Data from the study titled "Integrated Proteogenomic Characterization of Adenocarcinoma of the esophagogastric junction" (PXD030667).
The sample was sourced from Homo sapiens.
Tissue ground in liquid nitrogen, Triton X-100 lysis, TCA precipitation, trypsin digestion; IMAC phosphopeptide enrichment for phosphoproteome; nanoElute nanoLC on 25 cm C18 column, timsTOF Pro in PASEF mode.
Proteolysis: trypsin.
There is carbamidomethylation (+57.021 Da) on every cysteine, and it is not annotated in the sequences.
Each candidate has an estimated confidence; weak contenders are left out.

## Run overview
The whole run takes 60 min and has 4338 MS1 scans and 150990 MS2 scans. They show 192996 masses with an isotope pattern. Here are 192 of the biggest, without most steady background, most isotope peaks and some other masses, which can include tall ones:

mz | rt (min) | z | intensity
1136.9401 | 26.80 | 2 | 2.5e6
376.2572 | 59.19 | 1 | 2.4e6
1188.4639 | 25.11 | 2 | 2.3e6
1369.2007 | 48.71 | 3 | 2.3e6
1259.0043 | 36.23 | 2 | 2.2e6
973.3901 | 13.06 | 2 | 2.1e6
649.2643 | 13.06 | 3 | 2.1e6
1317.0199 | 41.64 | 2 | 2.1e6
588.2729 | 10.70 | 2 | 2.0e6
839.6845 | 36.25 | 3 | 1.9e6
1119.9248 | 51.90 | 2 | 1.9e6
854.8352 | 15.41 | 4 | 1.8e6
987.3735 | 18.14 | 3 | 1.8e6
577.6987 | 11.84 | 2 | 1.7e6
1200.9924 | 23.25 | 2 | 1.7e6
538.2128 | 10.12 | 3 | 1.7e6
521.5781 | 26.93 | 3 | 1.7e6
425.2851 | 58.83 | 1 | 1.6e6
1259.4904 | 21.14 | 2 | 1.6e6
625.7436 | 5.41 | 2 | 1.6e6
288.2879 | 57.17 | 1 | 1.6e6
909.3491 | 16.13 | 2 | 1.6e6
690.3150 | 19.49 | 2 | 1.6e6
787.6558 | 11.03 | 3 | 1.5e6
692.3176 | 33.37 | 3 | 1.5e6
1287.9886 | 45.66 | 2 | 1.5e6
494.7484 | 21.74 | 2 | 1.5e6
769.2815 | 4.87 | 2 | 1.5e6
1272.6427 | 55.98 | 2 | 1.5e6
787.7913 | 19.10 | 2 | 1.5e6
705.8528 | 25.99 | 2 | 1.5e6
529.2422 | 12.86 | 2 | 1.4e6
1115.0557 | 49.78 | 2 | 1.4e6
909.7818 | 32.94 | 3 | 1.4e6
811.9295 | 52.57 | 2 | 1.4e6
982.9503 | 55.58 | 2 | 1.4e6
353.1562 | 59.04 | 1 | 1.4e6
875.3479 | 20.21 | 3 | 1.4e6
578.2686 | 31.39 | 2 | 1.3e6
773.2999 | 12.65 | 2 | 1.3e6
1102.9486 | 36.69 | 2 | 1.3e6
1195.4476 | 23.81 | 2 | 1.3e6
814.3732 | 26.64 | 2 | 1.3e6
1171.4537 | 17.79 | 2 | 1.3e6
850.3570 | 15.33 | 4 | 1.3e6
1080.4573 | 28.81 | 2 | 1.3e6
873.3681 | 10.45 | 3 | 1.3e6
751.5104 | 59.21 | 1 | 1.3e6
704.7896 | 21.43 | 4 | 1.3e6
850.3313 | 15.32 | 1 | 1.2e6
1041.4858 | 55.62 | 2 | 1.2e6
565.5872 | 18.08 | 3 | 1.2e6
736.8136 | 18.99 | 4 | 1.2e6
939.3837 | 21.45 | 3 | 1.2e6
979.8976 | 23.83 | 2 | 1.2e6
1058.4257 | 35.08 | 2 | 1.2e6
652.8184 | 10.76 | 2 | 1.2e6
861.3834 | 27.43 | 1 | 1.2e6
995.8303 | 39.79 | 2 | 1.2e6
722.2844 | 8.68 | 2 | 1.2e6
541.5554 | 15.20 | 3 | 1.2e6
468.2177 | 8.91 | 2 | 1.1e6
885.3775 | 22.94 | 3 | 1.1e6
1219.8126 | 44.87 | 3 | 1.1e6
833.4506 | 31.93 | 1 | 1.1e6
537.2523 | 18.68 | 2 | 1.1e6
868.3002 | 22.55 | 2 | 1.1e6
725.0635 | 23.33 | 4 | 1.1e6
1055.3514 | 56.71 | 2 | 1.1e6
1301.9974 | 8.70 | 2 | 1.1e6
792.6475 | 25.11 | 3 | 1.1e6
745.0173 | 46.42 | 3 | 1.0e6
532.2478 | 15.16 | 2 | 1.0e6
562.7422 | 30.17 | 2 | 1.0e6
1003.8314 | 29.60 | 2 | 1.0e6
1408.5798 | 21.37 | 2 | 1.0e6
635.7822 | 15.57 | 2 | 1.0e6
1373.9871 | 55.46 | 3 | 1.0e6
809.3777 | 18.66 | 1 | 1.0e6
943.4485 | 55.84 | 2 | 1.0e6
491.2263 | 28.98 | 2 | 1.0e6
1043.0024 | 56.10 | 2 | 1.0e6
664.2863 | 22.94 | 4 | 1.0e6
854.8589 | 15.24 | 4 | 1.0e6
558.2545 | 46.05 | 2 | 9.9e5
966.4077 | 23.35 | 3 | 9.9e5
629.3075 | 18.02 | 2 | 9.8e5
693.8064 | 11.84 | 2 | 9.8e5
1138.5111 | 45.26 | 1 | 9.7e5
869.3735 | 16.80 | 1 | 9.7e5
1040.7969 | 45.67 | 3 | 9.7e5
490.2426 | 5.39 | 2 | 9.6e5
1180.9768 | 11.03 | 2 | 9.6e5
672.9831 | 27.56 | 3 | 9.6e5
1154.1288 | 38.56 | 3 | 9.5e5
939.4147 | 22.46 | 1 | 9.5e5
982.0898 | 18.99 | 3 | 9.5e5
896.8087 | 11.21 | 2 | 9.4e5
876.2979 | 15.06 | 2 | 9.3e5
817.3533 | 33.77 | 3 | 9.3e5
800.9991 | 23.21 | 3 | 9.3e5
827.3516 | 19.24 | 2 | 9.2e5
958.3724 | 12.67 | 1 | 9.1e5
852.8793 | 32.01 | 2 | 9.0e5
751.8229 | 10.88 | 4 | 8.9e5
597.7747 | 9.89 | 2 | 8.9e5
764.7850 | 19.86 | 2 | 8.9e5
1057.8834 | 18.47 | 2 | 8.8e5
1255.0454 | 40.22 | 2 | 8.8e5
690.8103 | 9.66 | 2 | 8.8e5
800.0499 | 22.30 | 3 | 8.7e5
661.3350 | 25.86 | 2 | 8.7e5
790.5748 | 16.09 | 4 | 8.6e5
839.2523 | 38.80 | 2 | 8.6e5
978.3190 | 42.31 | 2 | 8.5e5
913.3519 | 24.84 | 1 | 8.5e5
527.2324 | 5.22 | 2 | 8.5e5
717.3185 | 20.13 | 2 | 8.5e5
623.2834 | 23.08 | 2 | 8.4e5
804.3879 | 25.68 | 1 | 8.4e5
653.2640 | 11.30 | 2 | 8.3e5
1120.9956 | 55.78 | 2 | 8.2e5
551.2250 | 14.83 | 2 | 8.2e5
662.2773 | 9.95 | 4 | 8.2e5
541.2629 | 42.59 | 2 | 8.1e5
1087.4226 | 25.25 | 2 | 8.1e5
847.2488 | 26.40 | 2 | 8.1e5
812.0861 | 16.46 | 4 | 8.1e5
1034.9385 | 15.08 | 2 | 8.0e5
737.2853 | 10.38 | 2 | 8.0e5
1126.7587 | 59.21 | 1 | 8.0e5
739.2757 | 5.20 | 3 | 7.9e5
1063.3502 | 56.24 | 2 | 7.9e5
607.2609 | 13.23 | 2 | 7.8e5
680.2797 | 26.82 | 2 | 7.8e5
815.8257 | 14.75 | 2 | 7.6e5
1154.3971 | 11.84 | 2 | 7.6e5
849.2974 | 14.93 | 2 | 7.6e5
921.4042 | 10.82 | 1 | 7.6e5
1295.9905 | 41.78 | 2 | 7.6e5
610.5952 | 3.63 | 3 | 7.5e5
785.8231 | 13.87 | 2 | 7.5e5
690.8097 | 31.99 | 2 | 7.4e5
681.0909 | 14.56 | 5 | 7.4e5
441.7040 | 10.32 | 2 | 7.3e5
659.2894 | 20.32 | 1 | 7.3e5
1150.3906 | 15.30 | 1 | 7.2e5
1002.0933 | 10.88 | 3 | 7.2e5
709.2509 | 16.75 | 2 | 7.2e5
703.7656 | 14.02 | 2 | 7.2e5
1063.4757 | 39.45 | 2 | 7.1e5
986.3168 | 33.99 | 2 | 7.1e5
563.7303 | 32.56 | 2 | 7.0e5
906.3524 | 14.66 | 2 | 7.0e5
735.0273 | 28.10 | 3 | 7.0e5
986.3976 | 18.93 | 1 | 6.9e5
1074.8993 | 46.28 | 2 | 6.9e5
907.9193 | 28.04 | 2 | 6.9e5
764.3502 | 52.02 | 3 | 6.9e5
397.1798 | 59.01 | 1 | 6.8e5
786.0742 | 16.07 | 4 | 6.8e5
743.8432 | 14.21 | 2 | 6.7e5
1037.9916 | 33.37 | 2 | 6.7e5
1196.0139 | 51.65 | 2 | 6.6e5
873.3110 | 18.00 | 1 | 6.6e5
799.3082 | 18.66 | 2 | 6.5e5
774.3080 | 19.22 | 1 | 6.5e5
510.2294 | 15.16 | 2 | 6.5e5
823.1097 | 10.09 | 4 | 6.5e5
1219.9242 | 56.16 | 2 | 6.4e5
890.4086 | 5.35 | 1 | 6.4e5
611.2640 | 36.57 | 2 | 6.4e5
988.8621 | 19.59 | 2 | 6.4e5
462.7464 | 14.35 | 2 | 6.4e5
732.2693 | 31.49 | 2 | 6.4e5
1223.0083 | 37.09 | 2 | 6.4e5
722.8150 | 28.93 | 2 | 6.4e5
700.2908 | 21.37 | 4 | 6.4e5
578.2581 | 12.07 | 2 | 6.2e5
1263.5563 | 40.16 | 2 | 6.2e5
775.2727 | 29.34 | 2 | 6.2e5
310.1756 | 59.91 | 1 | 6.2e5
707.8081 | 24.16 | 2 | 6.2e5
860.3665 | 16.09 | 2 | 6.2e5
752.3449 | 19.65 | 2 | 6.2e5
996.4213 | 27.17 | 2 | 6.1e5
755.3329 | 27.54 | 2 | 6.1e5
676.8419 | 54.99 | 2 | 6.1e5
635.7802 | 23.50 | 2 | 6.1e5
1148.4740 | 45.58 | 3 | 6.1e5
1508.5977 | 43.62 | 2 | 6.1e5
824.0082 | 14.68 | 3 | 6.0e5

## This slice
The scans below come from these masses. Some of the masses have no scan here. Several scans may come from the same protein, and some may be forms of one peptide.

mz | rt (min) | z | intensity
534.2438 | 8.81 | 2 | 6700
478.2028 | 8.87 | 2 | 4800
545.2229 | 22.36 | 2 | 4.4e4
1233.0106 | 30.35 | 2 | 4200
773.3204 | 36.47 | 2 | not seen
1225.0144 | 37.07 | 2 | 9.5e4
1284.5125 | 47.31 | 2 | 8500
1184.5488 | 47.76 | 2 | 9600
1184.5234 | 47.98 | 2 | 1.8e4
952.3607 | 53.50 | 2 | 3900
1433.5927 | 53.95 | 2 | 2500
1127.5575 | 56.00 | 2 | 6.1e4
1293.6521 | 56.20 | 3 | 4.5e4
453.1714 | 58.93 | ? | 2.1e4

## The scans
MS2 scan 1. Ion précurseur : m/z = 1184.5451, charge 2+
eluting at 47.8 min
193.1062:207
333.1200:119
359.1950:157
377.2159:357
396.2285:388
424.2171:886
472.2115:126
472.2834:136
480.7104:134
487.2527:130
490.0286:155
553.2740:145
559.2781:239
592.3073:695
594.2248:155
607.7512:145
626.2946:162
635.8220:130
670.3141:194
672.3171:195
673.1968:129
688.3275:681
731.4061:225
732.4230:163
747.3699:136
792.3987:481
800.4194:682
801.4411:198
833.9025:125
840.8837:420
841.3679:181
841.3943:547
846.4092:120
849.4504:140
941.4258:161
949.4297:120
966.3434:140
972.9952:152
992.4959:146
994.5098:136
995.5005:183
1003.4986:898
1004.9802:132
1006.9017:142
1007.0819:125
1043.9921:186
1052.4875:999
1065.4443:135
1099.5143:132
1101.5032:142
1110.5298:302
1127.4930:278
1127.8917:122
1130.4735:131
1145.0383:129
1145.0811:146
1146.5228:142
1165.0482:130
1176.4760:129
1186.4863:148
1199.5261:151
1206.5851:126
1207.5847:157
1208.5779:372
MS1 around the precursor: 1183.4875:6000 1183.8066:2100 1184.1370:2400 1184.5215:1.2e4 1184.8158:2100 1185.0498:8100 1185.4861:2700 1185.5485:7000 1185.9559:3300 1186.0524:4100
Annotated peaks:
592.3073 y5
1206.5851 y10
840.8837 y14 2+
1052.4875 y18 2+
688.3275 b6
995.5005 b9 +PPI
1003.4986 y18-H3PO4 2+
670.3141 b6-H2O
333.1200 internal ACT
424.2171 internal PPTQ
1207.5847 y10 isotope
ID: YTPPTQPPIS[Phospho]PPYQEACTLK
Estimated probability: 0.90
Runners-up: -
Protein: tRNA (cytidine(32)/guanosine(34)-2'-O)-methyltransferase (FTSJ1, Q9UET6)

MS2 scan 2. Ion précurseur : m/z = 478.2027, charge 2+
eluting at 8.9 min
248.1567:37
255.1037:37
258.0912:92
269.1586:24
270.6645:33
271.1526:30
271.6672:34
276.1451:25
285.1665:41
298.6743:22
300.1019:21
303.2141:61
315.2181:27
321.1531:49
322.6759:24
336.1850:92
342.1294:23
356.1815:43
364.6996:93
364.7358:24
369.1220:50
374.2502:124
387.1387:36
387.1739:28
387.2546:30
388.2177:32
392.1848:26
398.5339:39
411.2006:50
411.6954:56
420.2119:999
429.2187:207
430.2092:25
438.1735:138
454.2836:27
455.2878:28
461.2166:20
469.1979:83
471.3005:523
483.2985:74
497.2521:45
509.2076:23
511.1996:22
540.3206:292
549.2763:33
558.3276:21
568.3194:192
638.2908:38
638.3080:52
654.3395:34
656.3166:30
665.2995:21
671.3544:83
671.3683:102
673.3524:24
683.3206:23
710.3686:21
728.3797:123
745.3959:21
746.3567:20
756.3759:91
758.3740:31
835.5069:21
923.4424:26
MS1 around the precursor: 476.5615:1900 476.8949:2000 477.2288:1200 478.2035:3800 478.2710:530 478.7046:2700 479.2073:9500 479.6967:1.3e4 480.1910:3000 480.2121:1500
Annotated peaks:
303.2141 y2 +KR
374.2502 y3 +A
471.3005 y4 +P
638.3080 y5 +S[Phospho]
454.2836 y4-NH3
540.3206 y5-H3PO4
270.6645 y5-H3PO4 2+
671.3683 y6-H3PO4
336.1850 y6-H3PO4 2+
728.3797 y7-H3PO4
364.6996 y7-H3PO4 2+
300.1019 b3-H2O
387.1387 b4-H3PO4
683.3206 b7-H3PO4
429.2187 parent-H3PO4 2+
469.1979 parent-H2O 2+
ID: EGMS[Phospho]PAKR
Estimated probability: 0.99
Runners-up: -
Protein: Serine/threonine-protein kinase PRP4 homolog (PRP4K, Q13523)

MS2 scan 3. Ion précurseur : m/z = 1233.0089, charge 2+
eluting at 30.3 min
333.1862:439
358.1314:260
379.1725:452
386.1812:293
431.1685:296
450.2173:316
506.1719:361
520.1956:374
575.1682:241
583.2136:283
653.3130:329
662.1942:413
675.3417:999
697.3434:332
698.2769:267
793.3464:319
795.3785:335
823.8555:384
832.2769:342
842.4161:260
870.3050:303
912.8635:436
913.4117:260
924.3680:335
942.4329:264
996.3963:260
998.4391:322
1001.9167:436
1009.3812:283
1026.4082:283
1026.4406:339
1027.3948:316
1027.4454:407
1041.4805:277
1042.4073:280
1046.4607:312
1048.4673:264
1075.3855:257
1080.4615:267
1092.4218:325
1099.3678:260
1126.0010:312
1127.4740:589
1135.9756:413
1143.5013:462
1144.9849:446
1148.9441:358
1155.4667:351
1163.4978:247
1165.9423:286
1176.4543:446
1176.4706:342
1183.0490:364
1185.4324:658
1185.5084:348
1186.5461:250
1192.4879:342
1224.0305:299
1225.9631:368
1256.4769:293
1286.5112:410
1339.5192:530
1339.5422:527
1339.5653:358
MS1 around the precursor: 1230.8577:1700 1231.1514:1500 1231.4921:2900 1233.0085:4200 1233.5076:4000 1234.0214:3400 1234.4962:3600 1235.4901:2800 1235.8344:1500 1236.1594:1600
Annotated peaks:
675.3417 y6
1026.4406 y9 +PSS[Phospho]
1155.4667 y10 +E
1339.5422 y12 +PS
793.3464 b7
1027.3948 b9 +M[Oxidation]S
1009.3812 b9-H2O
1224.0305 parent-H2O 2+
1027.4454 y9 isotope
ID: YLAEDSNM[Oxidation]SVPSEPSS[Phospho]PQSSTR
Estimated probability: 0.70
Runners-up: YLAEDSNM[Oxidation]SVPSEPS[Phospho]SPQSSTR (confidence 0.15)
Protein: Serine/threonine-protein kinase PRP4 homolog (PRP4K, Q13523)

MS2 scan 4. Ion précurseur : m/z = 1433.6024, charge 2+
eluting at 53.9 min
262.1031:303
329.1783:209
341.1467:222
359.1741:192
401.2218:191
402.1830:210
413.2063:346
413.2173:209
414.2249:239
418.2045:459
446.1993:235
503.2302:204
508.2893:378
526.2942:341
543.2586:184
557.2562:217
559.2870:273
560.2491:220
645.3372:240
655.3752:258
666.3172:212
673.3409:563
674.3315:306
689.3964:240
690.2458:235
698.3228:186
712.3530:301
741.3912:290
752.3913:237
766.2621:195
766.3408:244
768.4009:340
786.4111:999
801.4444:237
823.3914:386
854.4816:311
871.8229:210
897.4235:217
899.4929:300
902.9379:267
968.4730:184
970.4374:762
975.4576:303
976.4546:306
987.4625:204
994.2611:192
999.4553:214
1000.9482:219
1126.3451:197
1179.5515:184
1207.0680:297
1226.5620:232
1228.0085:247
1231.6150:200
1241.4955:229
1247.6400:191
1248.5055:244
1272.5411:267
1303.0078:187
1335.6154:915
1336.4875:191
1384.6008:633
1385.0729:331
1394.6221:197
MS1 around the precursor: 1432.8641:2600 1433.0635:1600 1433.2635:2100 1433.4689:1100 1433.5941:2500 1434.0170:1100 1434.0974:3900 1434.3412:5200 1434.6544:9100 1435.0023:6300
Annotated peaks:
413.2173 y3 +HEK
526.2942 y4 +I
712.3530 y6 +GE
970.4374 y8 +EE
503.2302 b5
560.2491 b6 +G
673.3409 b7 +L
786.4111 b8 +I
899.4929 b9 +L
1247.6400 b12 +QGY
508.2893 y4-H2O
823.3914 y7-H2O
768.4009 b8-H2O
645.3372 a7
1384.6008 parent-H3PO4 2+
359.1741 internal GMGL
ID: VQSGMGLILQGYES[Phospho]GS[Phospho]EEEGEIHEK
Estimated probability: 0.70
Runners-up: VQSGMGLILQGY[Phospho]ESGS[Phospho]EEEGEIHEK (confidence 0.10); VQSGMGLILQGY[Phospho]ES[Phospho]GSEEEGEIHEK (confidence 0.10)
Protein: Serine/threonine-protein kinase PRP4 homolog (PRP4K, Q13523)

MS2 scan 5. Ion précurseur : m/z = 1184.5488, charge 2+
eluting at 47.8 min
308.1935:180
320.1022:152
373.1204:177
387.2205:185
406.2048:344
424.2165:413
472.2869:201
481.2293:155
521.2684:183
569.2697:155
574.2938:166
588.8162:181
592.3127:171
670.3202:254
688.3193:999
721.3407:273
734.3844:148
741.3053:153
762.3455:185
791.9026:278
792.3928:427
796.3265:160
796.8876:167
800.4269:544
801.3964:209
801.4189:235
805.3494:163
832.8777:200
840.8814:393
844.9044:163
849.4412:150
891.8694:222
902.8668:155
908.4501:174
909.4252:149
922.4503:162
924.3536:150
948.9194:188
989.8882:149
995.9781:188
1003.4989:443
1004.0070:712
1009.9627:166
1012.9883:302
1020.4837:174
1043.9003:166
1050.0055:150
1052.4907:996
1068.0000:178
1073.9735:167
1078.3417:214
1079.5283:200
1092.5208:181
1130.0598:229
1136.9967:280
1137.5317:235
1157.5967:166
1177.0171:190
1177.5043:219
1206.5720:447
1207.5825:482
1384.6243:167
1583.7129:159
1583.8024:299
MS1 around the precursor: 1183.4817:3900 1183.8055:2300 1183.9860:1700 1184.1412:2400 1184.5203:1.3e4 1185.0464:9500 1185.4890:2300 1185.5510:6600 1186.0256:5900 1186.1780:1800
Same precursor as scan 1 and at about the same time. The peaks in common include scan 1's b6, y5, y10, y14 2+ and y18 2+.
Annotated peaks:
521.2684 y4
592.3127 y5 +A
721.3407 y6 +E
1206.5720 y10
1583.7129 y13 +PIS[Phospho]
840.8814 y14 2+ +P
1052.4907 y18 2+
688.3193 b6
574.2938 y5-H2O
1092.5208 y9-NH3
791.9026 y14-H3PO4 2+
1003.4989 y18-H3PO4 2+
670.3202 b6-H2O
308.1935 internal PPI
424.2165 internal PPTQ
1004.0070 y18-H3PO4 2+ isotope
1207.5825 y10 isotope
ID: YTPPTQPPIS[Phospho]PPYQEACTLK
Estimated probability: 0.90
Runners-up: -
Protein: tRNA (cytidine(32)/guanosine(34)-2'-O)-methyltransferase (FTSJ1, Q9UET6)

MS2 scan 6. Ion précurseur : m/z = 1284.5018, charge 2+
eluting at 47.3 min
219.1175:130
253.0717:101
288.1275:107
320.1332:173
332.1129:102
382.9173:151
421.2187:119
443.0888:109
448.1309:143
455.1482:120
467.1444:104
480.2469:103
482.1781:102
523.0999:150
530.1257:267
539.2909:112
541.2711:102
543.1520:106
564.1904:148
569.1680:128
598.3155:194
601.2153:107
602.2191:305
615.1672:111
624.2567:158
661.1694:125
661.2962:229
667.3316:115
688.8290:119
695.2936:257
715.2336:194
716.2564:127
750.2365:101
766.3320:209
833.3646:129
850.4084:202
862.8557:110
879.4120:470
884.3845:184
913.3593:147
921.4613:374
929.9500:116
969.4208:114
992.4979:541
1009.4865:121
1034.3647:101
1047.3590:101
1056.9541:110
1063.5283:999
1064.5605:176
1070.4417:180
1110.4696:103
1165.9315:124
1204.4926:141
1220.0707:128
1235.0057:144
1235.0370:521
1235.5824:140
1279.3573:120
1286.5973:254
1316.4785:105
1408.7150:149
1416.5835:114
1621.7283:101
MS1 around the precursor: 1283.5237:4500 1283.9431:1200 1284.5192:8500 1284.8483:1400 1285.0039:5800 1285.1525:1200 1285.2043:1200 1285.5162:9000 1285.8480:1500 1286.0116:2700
Annotated peaks:
530.1257 y4
661.1694 y5 +M
1279.3573 y10
766.3320 b7
879.4120 b8 +L
992.4979 b9 +L
1063.5283 b10 +A
624.2567 internal PQCHT
716.2564 internal PEMEDN
ID: AAPQCHTLLAPEMEDNEMSCS[Phospho]P
Estimated probability: 0.50
Runners-up: AAPQCHTLLAPEMEDNEMS[Phospho]CSP (confidence 0.40)
Protein: tRNA (cytidine(32)/guanosine(34)-2'-O)-methyltransferase (FTSJ1, Q9UET6)

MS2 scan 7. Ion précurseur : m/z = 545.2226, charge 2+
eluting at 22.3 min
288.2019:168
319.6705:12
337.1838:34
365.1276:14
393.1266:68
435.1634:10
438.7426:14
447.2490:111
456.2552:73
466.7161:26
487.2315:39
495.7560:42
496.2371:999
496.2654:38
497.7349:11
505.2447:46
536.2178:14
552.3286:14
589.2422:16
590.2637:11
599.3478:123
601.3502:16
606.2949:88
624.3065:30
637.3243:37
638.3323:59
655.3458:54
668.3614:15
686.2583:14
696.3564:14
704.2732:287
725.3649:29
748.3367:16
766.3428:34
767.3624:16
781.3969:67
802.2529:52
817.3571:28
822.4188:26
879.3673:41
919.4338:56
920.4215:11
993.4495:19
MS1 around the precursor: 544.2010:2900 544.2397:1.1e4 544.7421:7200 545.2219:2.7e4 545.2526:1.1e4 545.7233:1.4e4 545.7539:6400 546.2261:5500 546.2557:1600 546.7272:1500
Annotated peaks:
288.2019 y2 +LR
599.3478 y5 +PVD
766.3428 y6 +S[Phospho]
802.2529 b6
668.3614 y6-H3PO4
748.3367 y6-H2O
393.1266 b3-H3PO4
589.2422 b5-H3PO4
704.2732 b6-H3PO4
817.3571 b7-H3PO4
496.2371 parent-H3PO4 2+
536.2178 parent-H2O 2+
ID: S[Phospho]RS[Phospho]PVDLR
Estimated probability: 0.99
Runners-up: -
Protein: Serine/threonine-protein kinase PRP4 homolog (PRP4K, Q13523)

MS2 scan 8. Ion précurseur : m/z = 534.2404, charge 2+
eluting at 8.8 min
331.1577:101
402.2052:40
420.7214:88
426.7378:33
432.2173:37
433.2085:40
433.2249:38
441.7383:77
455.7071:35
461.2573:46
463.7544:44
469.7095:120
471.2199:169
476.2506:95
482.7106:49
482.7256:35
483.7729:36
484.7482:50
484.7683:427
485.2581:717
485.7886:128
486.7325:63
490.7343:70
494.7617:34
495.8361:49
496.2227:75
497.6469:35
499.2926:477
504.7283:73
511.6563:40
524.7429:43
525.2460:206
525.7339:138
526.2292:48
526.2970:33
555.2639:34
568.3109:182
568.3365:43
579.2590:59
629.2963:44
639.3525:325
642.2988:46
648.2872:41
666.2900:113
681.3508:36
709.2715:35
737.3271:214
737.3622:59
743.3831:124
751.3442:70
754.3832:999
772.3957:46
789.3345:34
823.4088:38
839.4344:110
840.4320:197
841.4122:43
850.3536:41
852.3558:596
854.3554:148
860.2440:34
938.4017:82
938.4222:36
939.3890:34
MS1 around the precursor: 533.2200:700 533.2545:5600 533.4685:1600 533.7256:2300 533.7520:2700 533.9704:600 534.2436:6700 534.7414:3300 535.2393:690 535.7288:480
Annotated peaks:
499.2926 y4
666.2900 y5 +S[Phospho]
737.3271 y6 +A
852.3558 y7 +D
490.7343 y8 2+ +K
331.1577 b3 +SKD
568.3109 y5-H3PO4
648.2872 y5-H2O
639.3525 y6-H3PO4
754.3832 y7-H3PO4
441.7383 y8-H3PO4 2+
471.2199 b5-H3PO4
681.3508 b7-H3PO4
485.2581 parent-H3PO4 2+
525.2460 parent-H2O 2+
525.7339 parent-NH3 2+
ID: SKDAS[Phospho]PINR
Estimated probability: 0.99
Runners-up: -
Protein: Serine/threonine-protein kinase PRP4 homolog (PRP4K, Q13523)

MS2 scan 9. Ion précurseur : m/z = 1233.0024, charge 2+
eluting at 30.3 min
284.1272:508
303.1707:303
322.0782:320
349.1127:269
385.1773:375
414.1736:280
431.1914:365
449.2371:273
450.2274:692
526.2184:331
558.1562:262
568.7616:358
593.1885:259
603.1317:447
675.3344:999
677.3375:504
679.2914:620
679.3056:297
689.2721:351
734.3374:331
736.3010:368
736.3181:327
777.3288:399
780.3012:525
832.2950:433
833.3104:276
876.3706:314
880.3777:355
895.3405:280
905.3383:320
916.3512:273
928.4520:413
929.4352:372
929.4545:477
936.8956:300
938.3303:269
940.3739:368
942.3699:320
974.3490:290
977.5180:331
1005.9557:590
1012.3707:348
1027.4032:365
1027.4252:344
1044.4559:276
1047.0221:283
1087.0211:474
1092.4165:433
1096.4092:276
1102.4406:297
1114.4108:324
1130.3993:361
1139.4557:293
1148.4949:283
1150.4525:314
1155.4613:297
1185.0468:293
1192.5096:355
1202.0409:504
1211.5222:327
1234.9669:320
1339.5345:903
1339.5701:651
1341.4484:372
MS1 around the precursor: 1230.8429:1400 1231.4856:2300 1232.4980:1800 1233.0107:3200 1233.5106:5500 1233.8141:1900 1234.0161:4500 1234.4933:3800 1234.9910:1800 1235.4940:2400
Annotated peaks:
450.2274 y4
675.3344 y6 +PQ
1155.4613 y10
1339.5701 y12 +PS
679.2914 b6
940.3739 b8 +NM[Oxidation]
1027.4032 b9 +S
928.4520 y9-H3PO4
876.3706 b8-CH4SO
929.4545 y9-H3PO4 isotope
ID: YLAEDSNM[Oxidation]SVPSEPSS[Phospho]PQSSTR
Estimated probability: 0.65
Runners-up: YLAEDSNM[Oxidation]SVPSEPS[Phospho]SPQSSTR (confidence 0.25)
Protein: Serine/threonine-protein kinase PRP4 homolog (PRP4K, Q13523)

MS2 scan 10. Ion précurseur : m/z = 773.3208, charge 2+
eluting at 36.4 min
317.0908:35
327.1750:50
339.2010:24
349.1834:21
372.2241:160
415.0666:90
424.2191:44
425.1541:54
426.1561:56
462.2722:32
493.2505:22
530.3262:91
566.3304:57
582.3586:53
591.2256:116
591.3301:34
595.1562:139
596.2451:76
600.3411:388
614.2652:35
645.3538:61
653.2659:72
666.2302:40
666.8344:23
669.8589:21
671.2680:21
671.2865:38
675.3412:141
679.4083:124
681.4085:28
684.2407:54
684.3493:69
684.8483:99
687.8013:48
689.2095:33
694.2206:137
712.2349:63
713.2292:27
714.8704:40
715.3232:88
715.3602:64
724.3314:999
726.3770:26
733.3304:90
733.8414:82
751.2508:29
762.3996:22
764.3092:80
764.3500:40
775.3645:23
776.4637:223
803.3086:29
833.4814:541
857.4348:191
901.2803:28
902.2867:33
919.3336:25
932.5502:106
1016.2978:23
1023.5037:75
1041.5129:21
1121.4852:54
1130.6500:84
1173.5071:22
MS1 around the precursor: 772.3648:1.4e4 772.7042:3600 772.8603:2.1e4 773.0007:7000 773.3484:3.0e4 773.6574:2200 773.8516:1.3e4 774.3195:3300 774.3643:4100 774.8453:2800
Annotated peaks:
530.3262 y4
645.3538 y5 +D
857.4348 y7 +PD
1121.4852 y9 +PS[Phospho]
425.1541 b3 +TRS[Phospho]
689.2095 b5 +PS[Phospho]
901.2803 b7 +PD
1016.2978 b8 +D
1023.5037 y9-H3PO4
327.1750 b3-H3PO4
591.2256 b5-H3PO4
803.3086 b7-H3PO4
724.3314 parent-H3PO4 2+
764.3092 parent-H2O 2+
ID: TRS[Phospho]PS[Phospho]PDDILER
Estimated probability: 0.85
Runners-up: -
Protein: Serine/threonine-protein kinase PRP4 homolog (PRP4K, Q13523)

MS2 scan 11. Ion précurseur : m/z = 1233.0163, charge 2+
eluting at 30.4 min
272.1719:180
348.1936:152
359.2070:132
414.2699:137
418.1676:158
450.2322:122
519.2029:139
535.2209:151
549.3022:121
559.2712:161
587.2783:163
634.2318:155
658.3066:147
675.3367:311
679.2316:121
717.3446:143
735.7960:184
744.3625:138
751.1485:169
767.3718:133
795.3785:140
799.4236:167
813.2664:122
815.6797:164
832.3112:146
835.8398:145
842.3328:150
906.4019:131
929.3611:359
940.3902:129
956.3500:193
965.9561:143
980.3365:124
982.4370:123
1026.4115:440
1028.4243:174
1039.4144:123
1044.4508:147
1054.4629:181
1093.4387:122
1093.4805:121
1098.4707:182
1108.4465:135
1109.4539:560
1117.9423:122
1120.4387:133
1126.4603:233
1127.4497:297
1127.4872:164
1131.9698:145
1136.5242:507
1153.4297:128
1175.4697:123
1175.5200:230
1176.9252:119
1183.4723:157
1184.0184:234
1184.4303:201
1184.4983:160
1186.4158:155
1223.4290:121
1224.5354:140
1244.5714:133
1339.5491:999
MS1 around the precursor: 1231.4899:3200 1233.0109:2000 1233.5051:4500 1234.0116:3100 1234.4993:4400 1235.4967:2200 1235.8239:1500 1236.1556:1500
Annotated peaks:
450.2322 y4
675.3367 y6 +PQ
842.3328 y7 +S[Phospho]
929.3611 y8 +S
1026.4115 y9 +P
1339.5491 y12 +PSE
348.1936 b3 +YLA
940.3902 b8
1126.4603 b10 +SV
658.3066 y6-NH3
744.3625 y7-H3PO4
1108.4465 b10-H2O
1109.4539 b10-NH3
1098.4707 a10
1184.0184 parent-H3PO4 2+
ID: YLAEDSNM[Oxidation]SVPSEPSS[Phospho]PQSSTR
Estimated probability: 0.85
Runners-up: -
Protein: Serine/threonine-protein kinase PRP4 homolog (PRP4K, Q13523)

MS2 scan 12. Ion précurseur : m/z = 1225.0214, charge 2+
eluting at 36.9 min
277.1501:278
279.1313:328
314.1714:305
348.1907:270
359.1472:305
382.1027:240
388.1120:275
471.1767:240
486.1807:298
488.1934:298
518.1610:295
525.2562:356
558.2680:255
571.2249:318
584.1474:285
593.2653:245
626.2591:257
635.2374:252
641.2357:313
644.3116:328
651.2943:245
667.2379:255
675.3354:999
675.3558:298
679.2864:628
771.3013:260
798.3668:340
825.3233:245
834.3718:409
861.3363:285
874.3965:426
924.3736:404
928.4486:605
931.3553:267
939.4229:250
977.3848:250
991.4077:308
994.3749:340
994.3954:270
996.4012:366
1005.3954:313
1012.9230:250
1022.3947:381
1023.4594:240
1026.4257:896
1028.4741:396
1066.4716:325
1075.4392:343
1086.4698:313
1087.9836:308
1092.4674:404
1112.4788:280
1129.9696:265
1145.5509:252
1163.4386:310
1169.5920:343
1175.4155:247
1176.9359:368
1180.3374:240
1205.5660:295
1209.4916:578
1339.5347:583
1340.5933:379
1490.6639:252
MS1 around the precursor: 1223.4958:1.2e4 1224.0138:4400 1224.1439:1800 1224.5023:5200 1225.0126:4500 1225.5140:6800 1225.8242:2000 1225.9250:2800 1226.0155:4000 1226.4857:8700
Against scan 11, this peptide measures about 15.99 Da lighter. The peaks in common include that scan's b3, y6, y9 and y12.
Annotated peaks:
675.3354 y6
1026.4257 y9 +PSS[Phospho]
1339.5347 y12 +PSE
277.1501 b2 +YL
348.1907 b3 +A
679.2864 b6 +EDS
924.3736 b8 +NM
825.3233 y7-NH3
928.4486 y9-H3PO4
994.3749 b9-NH3
1092.4674 b10-H2O
651.2943 a6
ID: YLAEDSNMSVPSEPSS[Phospho]PQSSTR
Estimated probability: 0.75
Runners-up: YLAEDSNMSVPSEPS[Phospho]SPQSSTR (confidence 0.15)
Protein: Serine/threonine-protein kinase PRP4 homolog (PRP4K, Q13523)

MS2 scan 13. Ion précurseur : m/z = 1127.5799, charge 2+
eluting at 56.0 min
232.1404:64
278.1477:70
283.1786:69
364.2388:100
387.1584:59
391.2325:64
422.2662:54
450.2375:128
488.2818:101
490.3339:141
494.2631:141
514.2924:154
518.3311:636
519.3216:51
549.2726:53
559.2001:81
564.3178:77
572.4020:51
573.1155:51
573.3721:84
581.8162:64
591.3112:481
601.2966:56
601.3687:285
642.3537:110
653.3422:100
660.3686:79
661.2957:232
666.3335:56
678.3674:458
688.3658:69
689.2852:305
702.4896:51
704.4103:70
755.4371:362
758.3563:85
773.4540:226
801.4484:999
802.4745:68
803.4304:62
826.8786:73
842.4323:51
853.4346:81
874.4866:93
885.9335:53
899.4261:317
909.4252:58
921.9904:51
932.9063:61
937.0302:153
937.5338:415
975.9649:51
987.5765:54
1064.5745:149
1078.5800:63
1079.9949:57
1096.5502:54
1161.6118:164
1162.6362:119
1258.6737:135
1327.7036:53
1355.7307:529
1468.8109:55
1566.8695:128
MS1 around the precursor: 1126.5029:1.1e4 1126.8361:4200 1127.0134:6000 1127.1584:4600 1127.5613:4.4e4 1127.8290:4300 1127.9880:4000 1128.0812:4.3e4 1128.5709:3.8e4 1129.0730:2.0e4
Annotated peaks:
514.2924 y4
642.3537 y5 +Q
755.4371 y6 +I
1064.5745 y9 +PPD
1161.6118 y10 +P
1258.6737 y11 +P
1355.7307 y12 +P
678.3674 y12 2+
1468.8109 y13 +I
937.0302 y17 2+
689.2852 b6
899.4261 b8 +PI
853.4346 y7-NH3
591.3112 b6-H3PO4
688.3658 b7-H3PO4
801.4484 b8-H3PO4
661.2957 a6
1078.5800 parent-H3PO4 2+
518.3311 internal PPLPI
601.2966 internal PPPPPD
ID: AET[Phospho]PPLPIPPPPPDIQPLER
Estimated probability: 0.99
Runners-up: -
Protein: Homeobox and leucine zipper protein Homez (HOMEZ, Q8IX15)

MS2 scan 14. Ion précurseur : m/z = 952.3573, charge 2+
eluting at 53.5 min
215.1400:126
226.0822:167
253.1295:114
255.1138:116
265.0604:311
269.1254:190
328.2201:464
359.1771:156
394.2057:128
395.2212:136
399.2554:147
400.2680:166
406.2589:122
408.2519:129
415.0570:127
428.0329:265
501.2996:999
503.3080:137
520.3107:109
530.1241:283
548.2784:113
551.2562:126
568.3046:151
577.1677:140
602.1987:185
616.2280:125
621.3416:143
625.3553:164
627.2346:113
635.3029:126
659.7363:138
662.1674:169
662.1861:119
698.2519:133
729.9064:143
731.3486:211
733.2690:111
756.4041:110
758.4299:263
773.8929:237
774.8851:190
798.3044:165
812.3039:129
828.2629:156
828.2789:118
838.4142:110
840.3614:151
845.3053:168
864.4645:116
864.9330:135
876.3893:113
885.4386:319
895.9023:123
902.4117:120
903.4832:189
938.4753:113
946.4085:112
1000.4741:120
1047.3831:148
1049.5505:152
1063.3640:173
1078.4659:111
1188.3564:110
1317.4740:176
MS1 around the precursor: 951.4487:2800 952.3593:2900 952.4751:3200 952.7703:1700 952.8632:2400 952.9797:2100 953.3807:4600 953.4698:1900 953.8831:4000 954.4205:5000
Annotated peaks:
530.1241 y4
215.1400 b2 +TL
328.2201 b3 +L
399.2554 b4 +A
625.3553 b6 +PE
756.4041 b7 +M
885.4386 b8 +E
1000.4741 b9 +D
265.0604 y2-H2O
ID: TLLAPEMEDNEMSCS[Phospho]P
Estimated probability: 0.80
Runners-up: TLLAPEMEDNEMS[Phospho]CSP (confidence 0.20)
Protein: tRNA (cytidine(32)/guanosine(34)-2'-O)-methyltransferase (FTSJ1, Q9UET6)

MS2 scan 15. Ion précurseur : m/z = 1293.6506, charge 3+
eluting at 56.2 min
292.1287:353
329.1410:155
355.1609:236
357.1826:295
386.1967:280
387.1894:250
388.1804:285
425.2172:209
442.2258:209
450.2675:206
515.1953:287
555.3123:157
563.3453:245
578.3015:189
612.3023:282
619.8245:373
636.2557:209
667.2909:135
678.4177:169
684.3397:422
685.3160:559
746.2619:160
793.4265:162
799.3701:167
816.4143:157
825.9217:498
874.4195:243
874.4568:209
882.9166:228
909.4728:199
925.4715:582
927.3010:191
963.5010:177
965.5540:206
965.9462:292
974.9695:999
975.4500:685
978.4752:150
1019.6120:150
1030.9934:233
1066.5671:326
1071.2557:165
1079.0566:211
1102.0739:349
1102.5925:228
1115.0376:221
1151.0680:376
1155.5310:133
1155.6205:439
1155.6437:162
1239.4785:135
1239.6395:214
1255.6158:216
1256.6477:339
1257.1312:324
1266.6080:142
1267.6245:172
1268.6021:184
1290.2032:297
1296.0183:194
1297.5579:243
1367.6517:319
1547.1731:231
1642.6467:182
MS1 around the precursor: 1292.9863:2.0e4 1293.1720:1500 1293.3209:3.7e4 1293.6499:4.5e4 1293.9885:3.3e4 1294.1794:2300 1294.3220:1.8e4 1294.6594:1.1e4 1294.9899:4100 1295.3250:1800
Annotated peaks: no assignments
ID: unidentified

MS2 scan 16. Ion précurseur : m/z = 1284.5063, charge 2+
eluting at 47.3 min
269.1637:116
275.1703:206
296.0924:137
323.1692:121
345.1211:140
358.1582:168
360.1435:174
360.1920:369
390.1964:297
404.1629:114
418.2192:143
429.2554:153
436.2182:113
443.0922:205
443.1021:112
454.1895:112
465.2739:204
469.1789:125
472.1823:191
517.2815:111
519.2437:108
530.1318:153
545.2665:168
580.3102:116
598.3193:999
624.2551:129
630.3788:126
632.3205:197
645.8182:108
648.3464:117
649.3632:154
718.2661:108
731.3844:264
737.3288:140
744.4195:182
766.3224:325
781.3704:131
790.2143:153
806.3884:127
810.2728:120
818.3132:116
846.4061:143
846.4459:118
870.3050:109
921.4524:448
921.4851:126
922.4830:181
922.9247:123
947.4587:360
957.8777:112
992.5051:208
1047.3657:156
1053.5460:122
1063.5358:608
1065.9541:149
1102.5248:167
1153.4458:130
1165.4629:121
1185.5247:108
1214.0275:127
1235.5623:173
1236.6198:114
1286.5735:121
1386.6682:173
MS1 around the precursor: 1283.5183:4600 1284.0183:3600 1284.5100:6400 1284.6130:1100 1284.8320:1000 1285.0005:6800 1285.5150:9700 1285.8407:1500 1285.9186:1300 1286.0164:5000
Annotated peaks:
443.1021 y3 +CS[Phospho]P
530.1318 y4 +S
790.2143 y6 +EM
766.3224 b7
992.5051 b9 +LL
1063.5358 b10 +A
345.1211 y3-H3PO4
ID: AAPQCHTLLAPEMEDNEMSCS[Phospho]P
Estimated probability: 0.80
Runners-up: -
Protein: tRNA (cytidine(32)/guanosine(34)-2'-O)-methyltransferase (FTSJ1, Q9UET6), if the peptide is right

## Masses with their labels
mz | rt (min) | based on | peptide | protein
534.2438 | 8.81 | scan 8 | SKDAS[Phospho]PINR | PRP4K
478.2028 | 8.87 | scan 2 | EGMS[Phospho]PAKR | PRP4K
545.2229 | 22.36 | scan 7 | S[Phospho]RS[Phospho]PVDLR | PRP4K
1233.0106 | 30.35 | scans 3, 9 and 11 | YLAEDSNM[Oxidation]SVPSEPSS[Phospho]PQSSTR | PRP4K
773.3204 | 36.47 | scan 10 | TRS[Phospho]PS[Phospho]PDDILER | PRP4K
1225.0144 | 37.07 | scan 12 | YLAEDSNMSVPSEPSS[Phospho]PQSSTR (site uncertain) | PRP4K
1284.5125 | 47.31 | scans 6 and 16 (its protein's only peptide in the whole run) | AAPQCHTLLAPEMEDNEMSCS[Phospho]P (uncertain) | FTSJ1, if the peptide is right (rests on one peptide)
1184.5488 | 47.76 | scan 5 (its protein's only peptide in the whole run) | YTPPTQPPIS[Phospho]PPYQEACTLK | FTSJ1 (rests on one peptide)
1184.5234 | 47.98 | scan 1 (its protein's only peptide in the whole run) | YTPPTQPPIS[Phospho]PPYQEACTLK | FTSJ1 (rests on one peptide)
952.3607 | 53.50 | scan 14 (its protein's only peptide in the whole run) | TLLAPEMEDNEMSCS[Phospho]P (site uncertain) | FTSJ1 (rests on one peptide)
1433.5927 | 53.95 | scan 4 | VQSGMGLILQGYES[Phospho]GS[Phospho]EEEGEIHEK (site uncertain) | PRP4K
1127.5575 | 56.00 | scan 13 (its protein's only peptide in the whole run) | AET[Phospho]PPLPIPPPPPDIQPLER | HOMEZ (rests on one peptide)
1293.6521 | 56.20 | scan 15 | unlabelled | -
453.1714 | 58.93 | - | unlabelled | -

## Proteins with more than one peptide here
- Scans 1, 5, 6 and 14: 3 peptides of tRNA (cytidine(32)/guanosine(34)-2'-O)-methyltransferase (FTSJ1, Q9UET6). These scans cover residues 262-281 and 308-329 of its 329 residues. Scan 16 may belong here too.
- Scans 2, 3, 4, 7, 8, 9, 10, 11 and 12: 6 peptides of Serine/threonine-protein kinase PRP4 homolog (PRP4K, Q13523). These scans cover residues 90-97, 129-153, 292-299, 427-435 and 554-587 of its 1007 residues.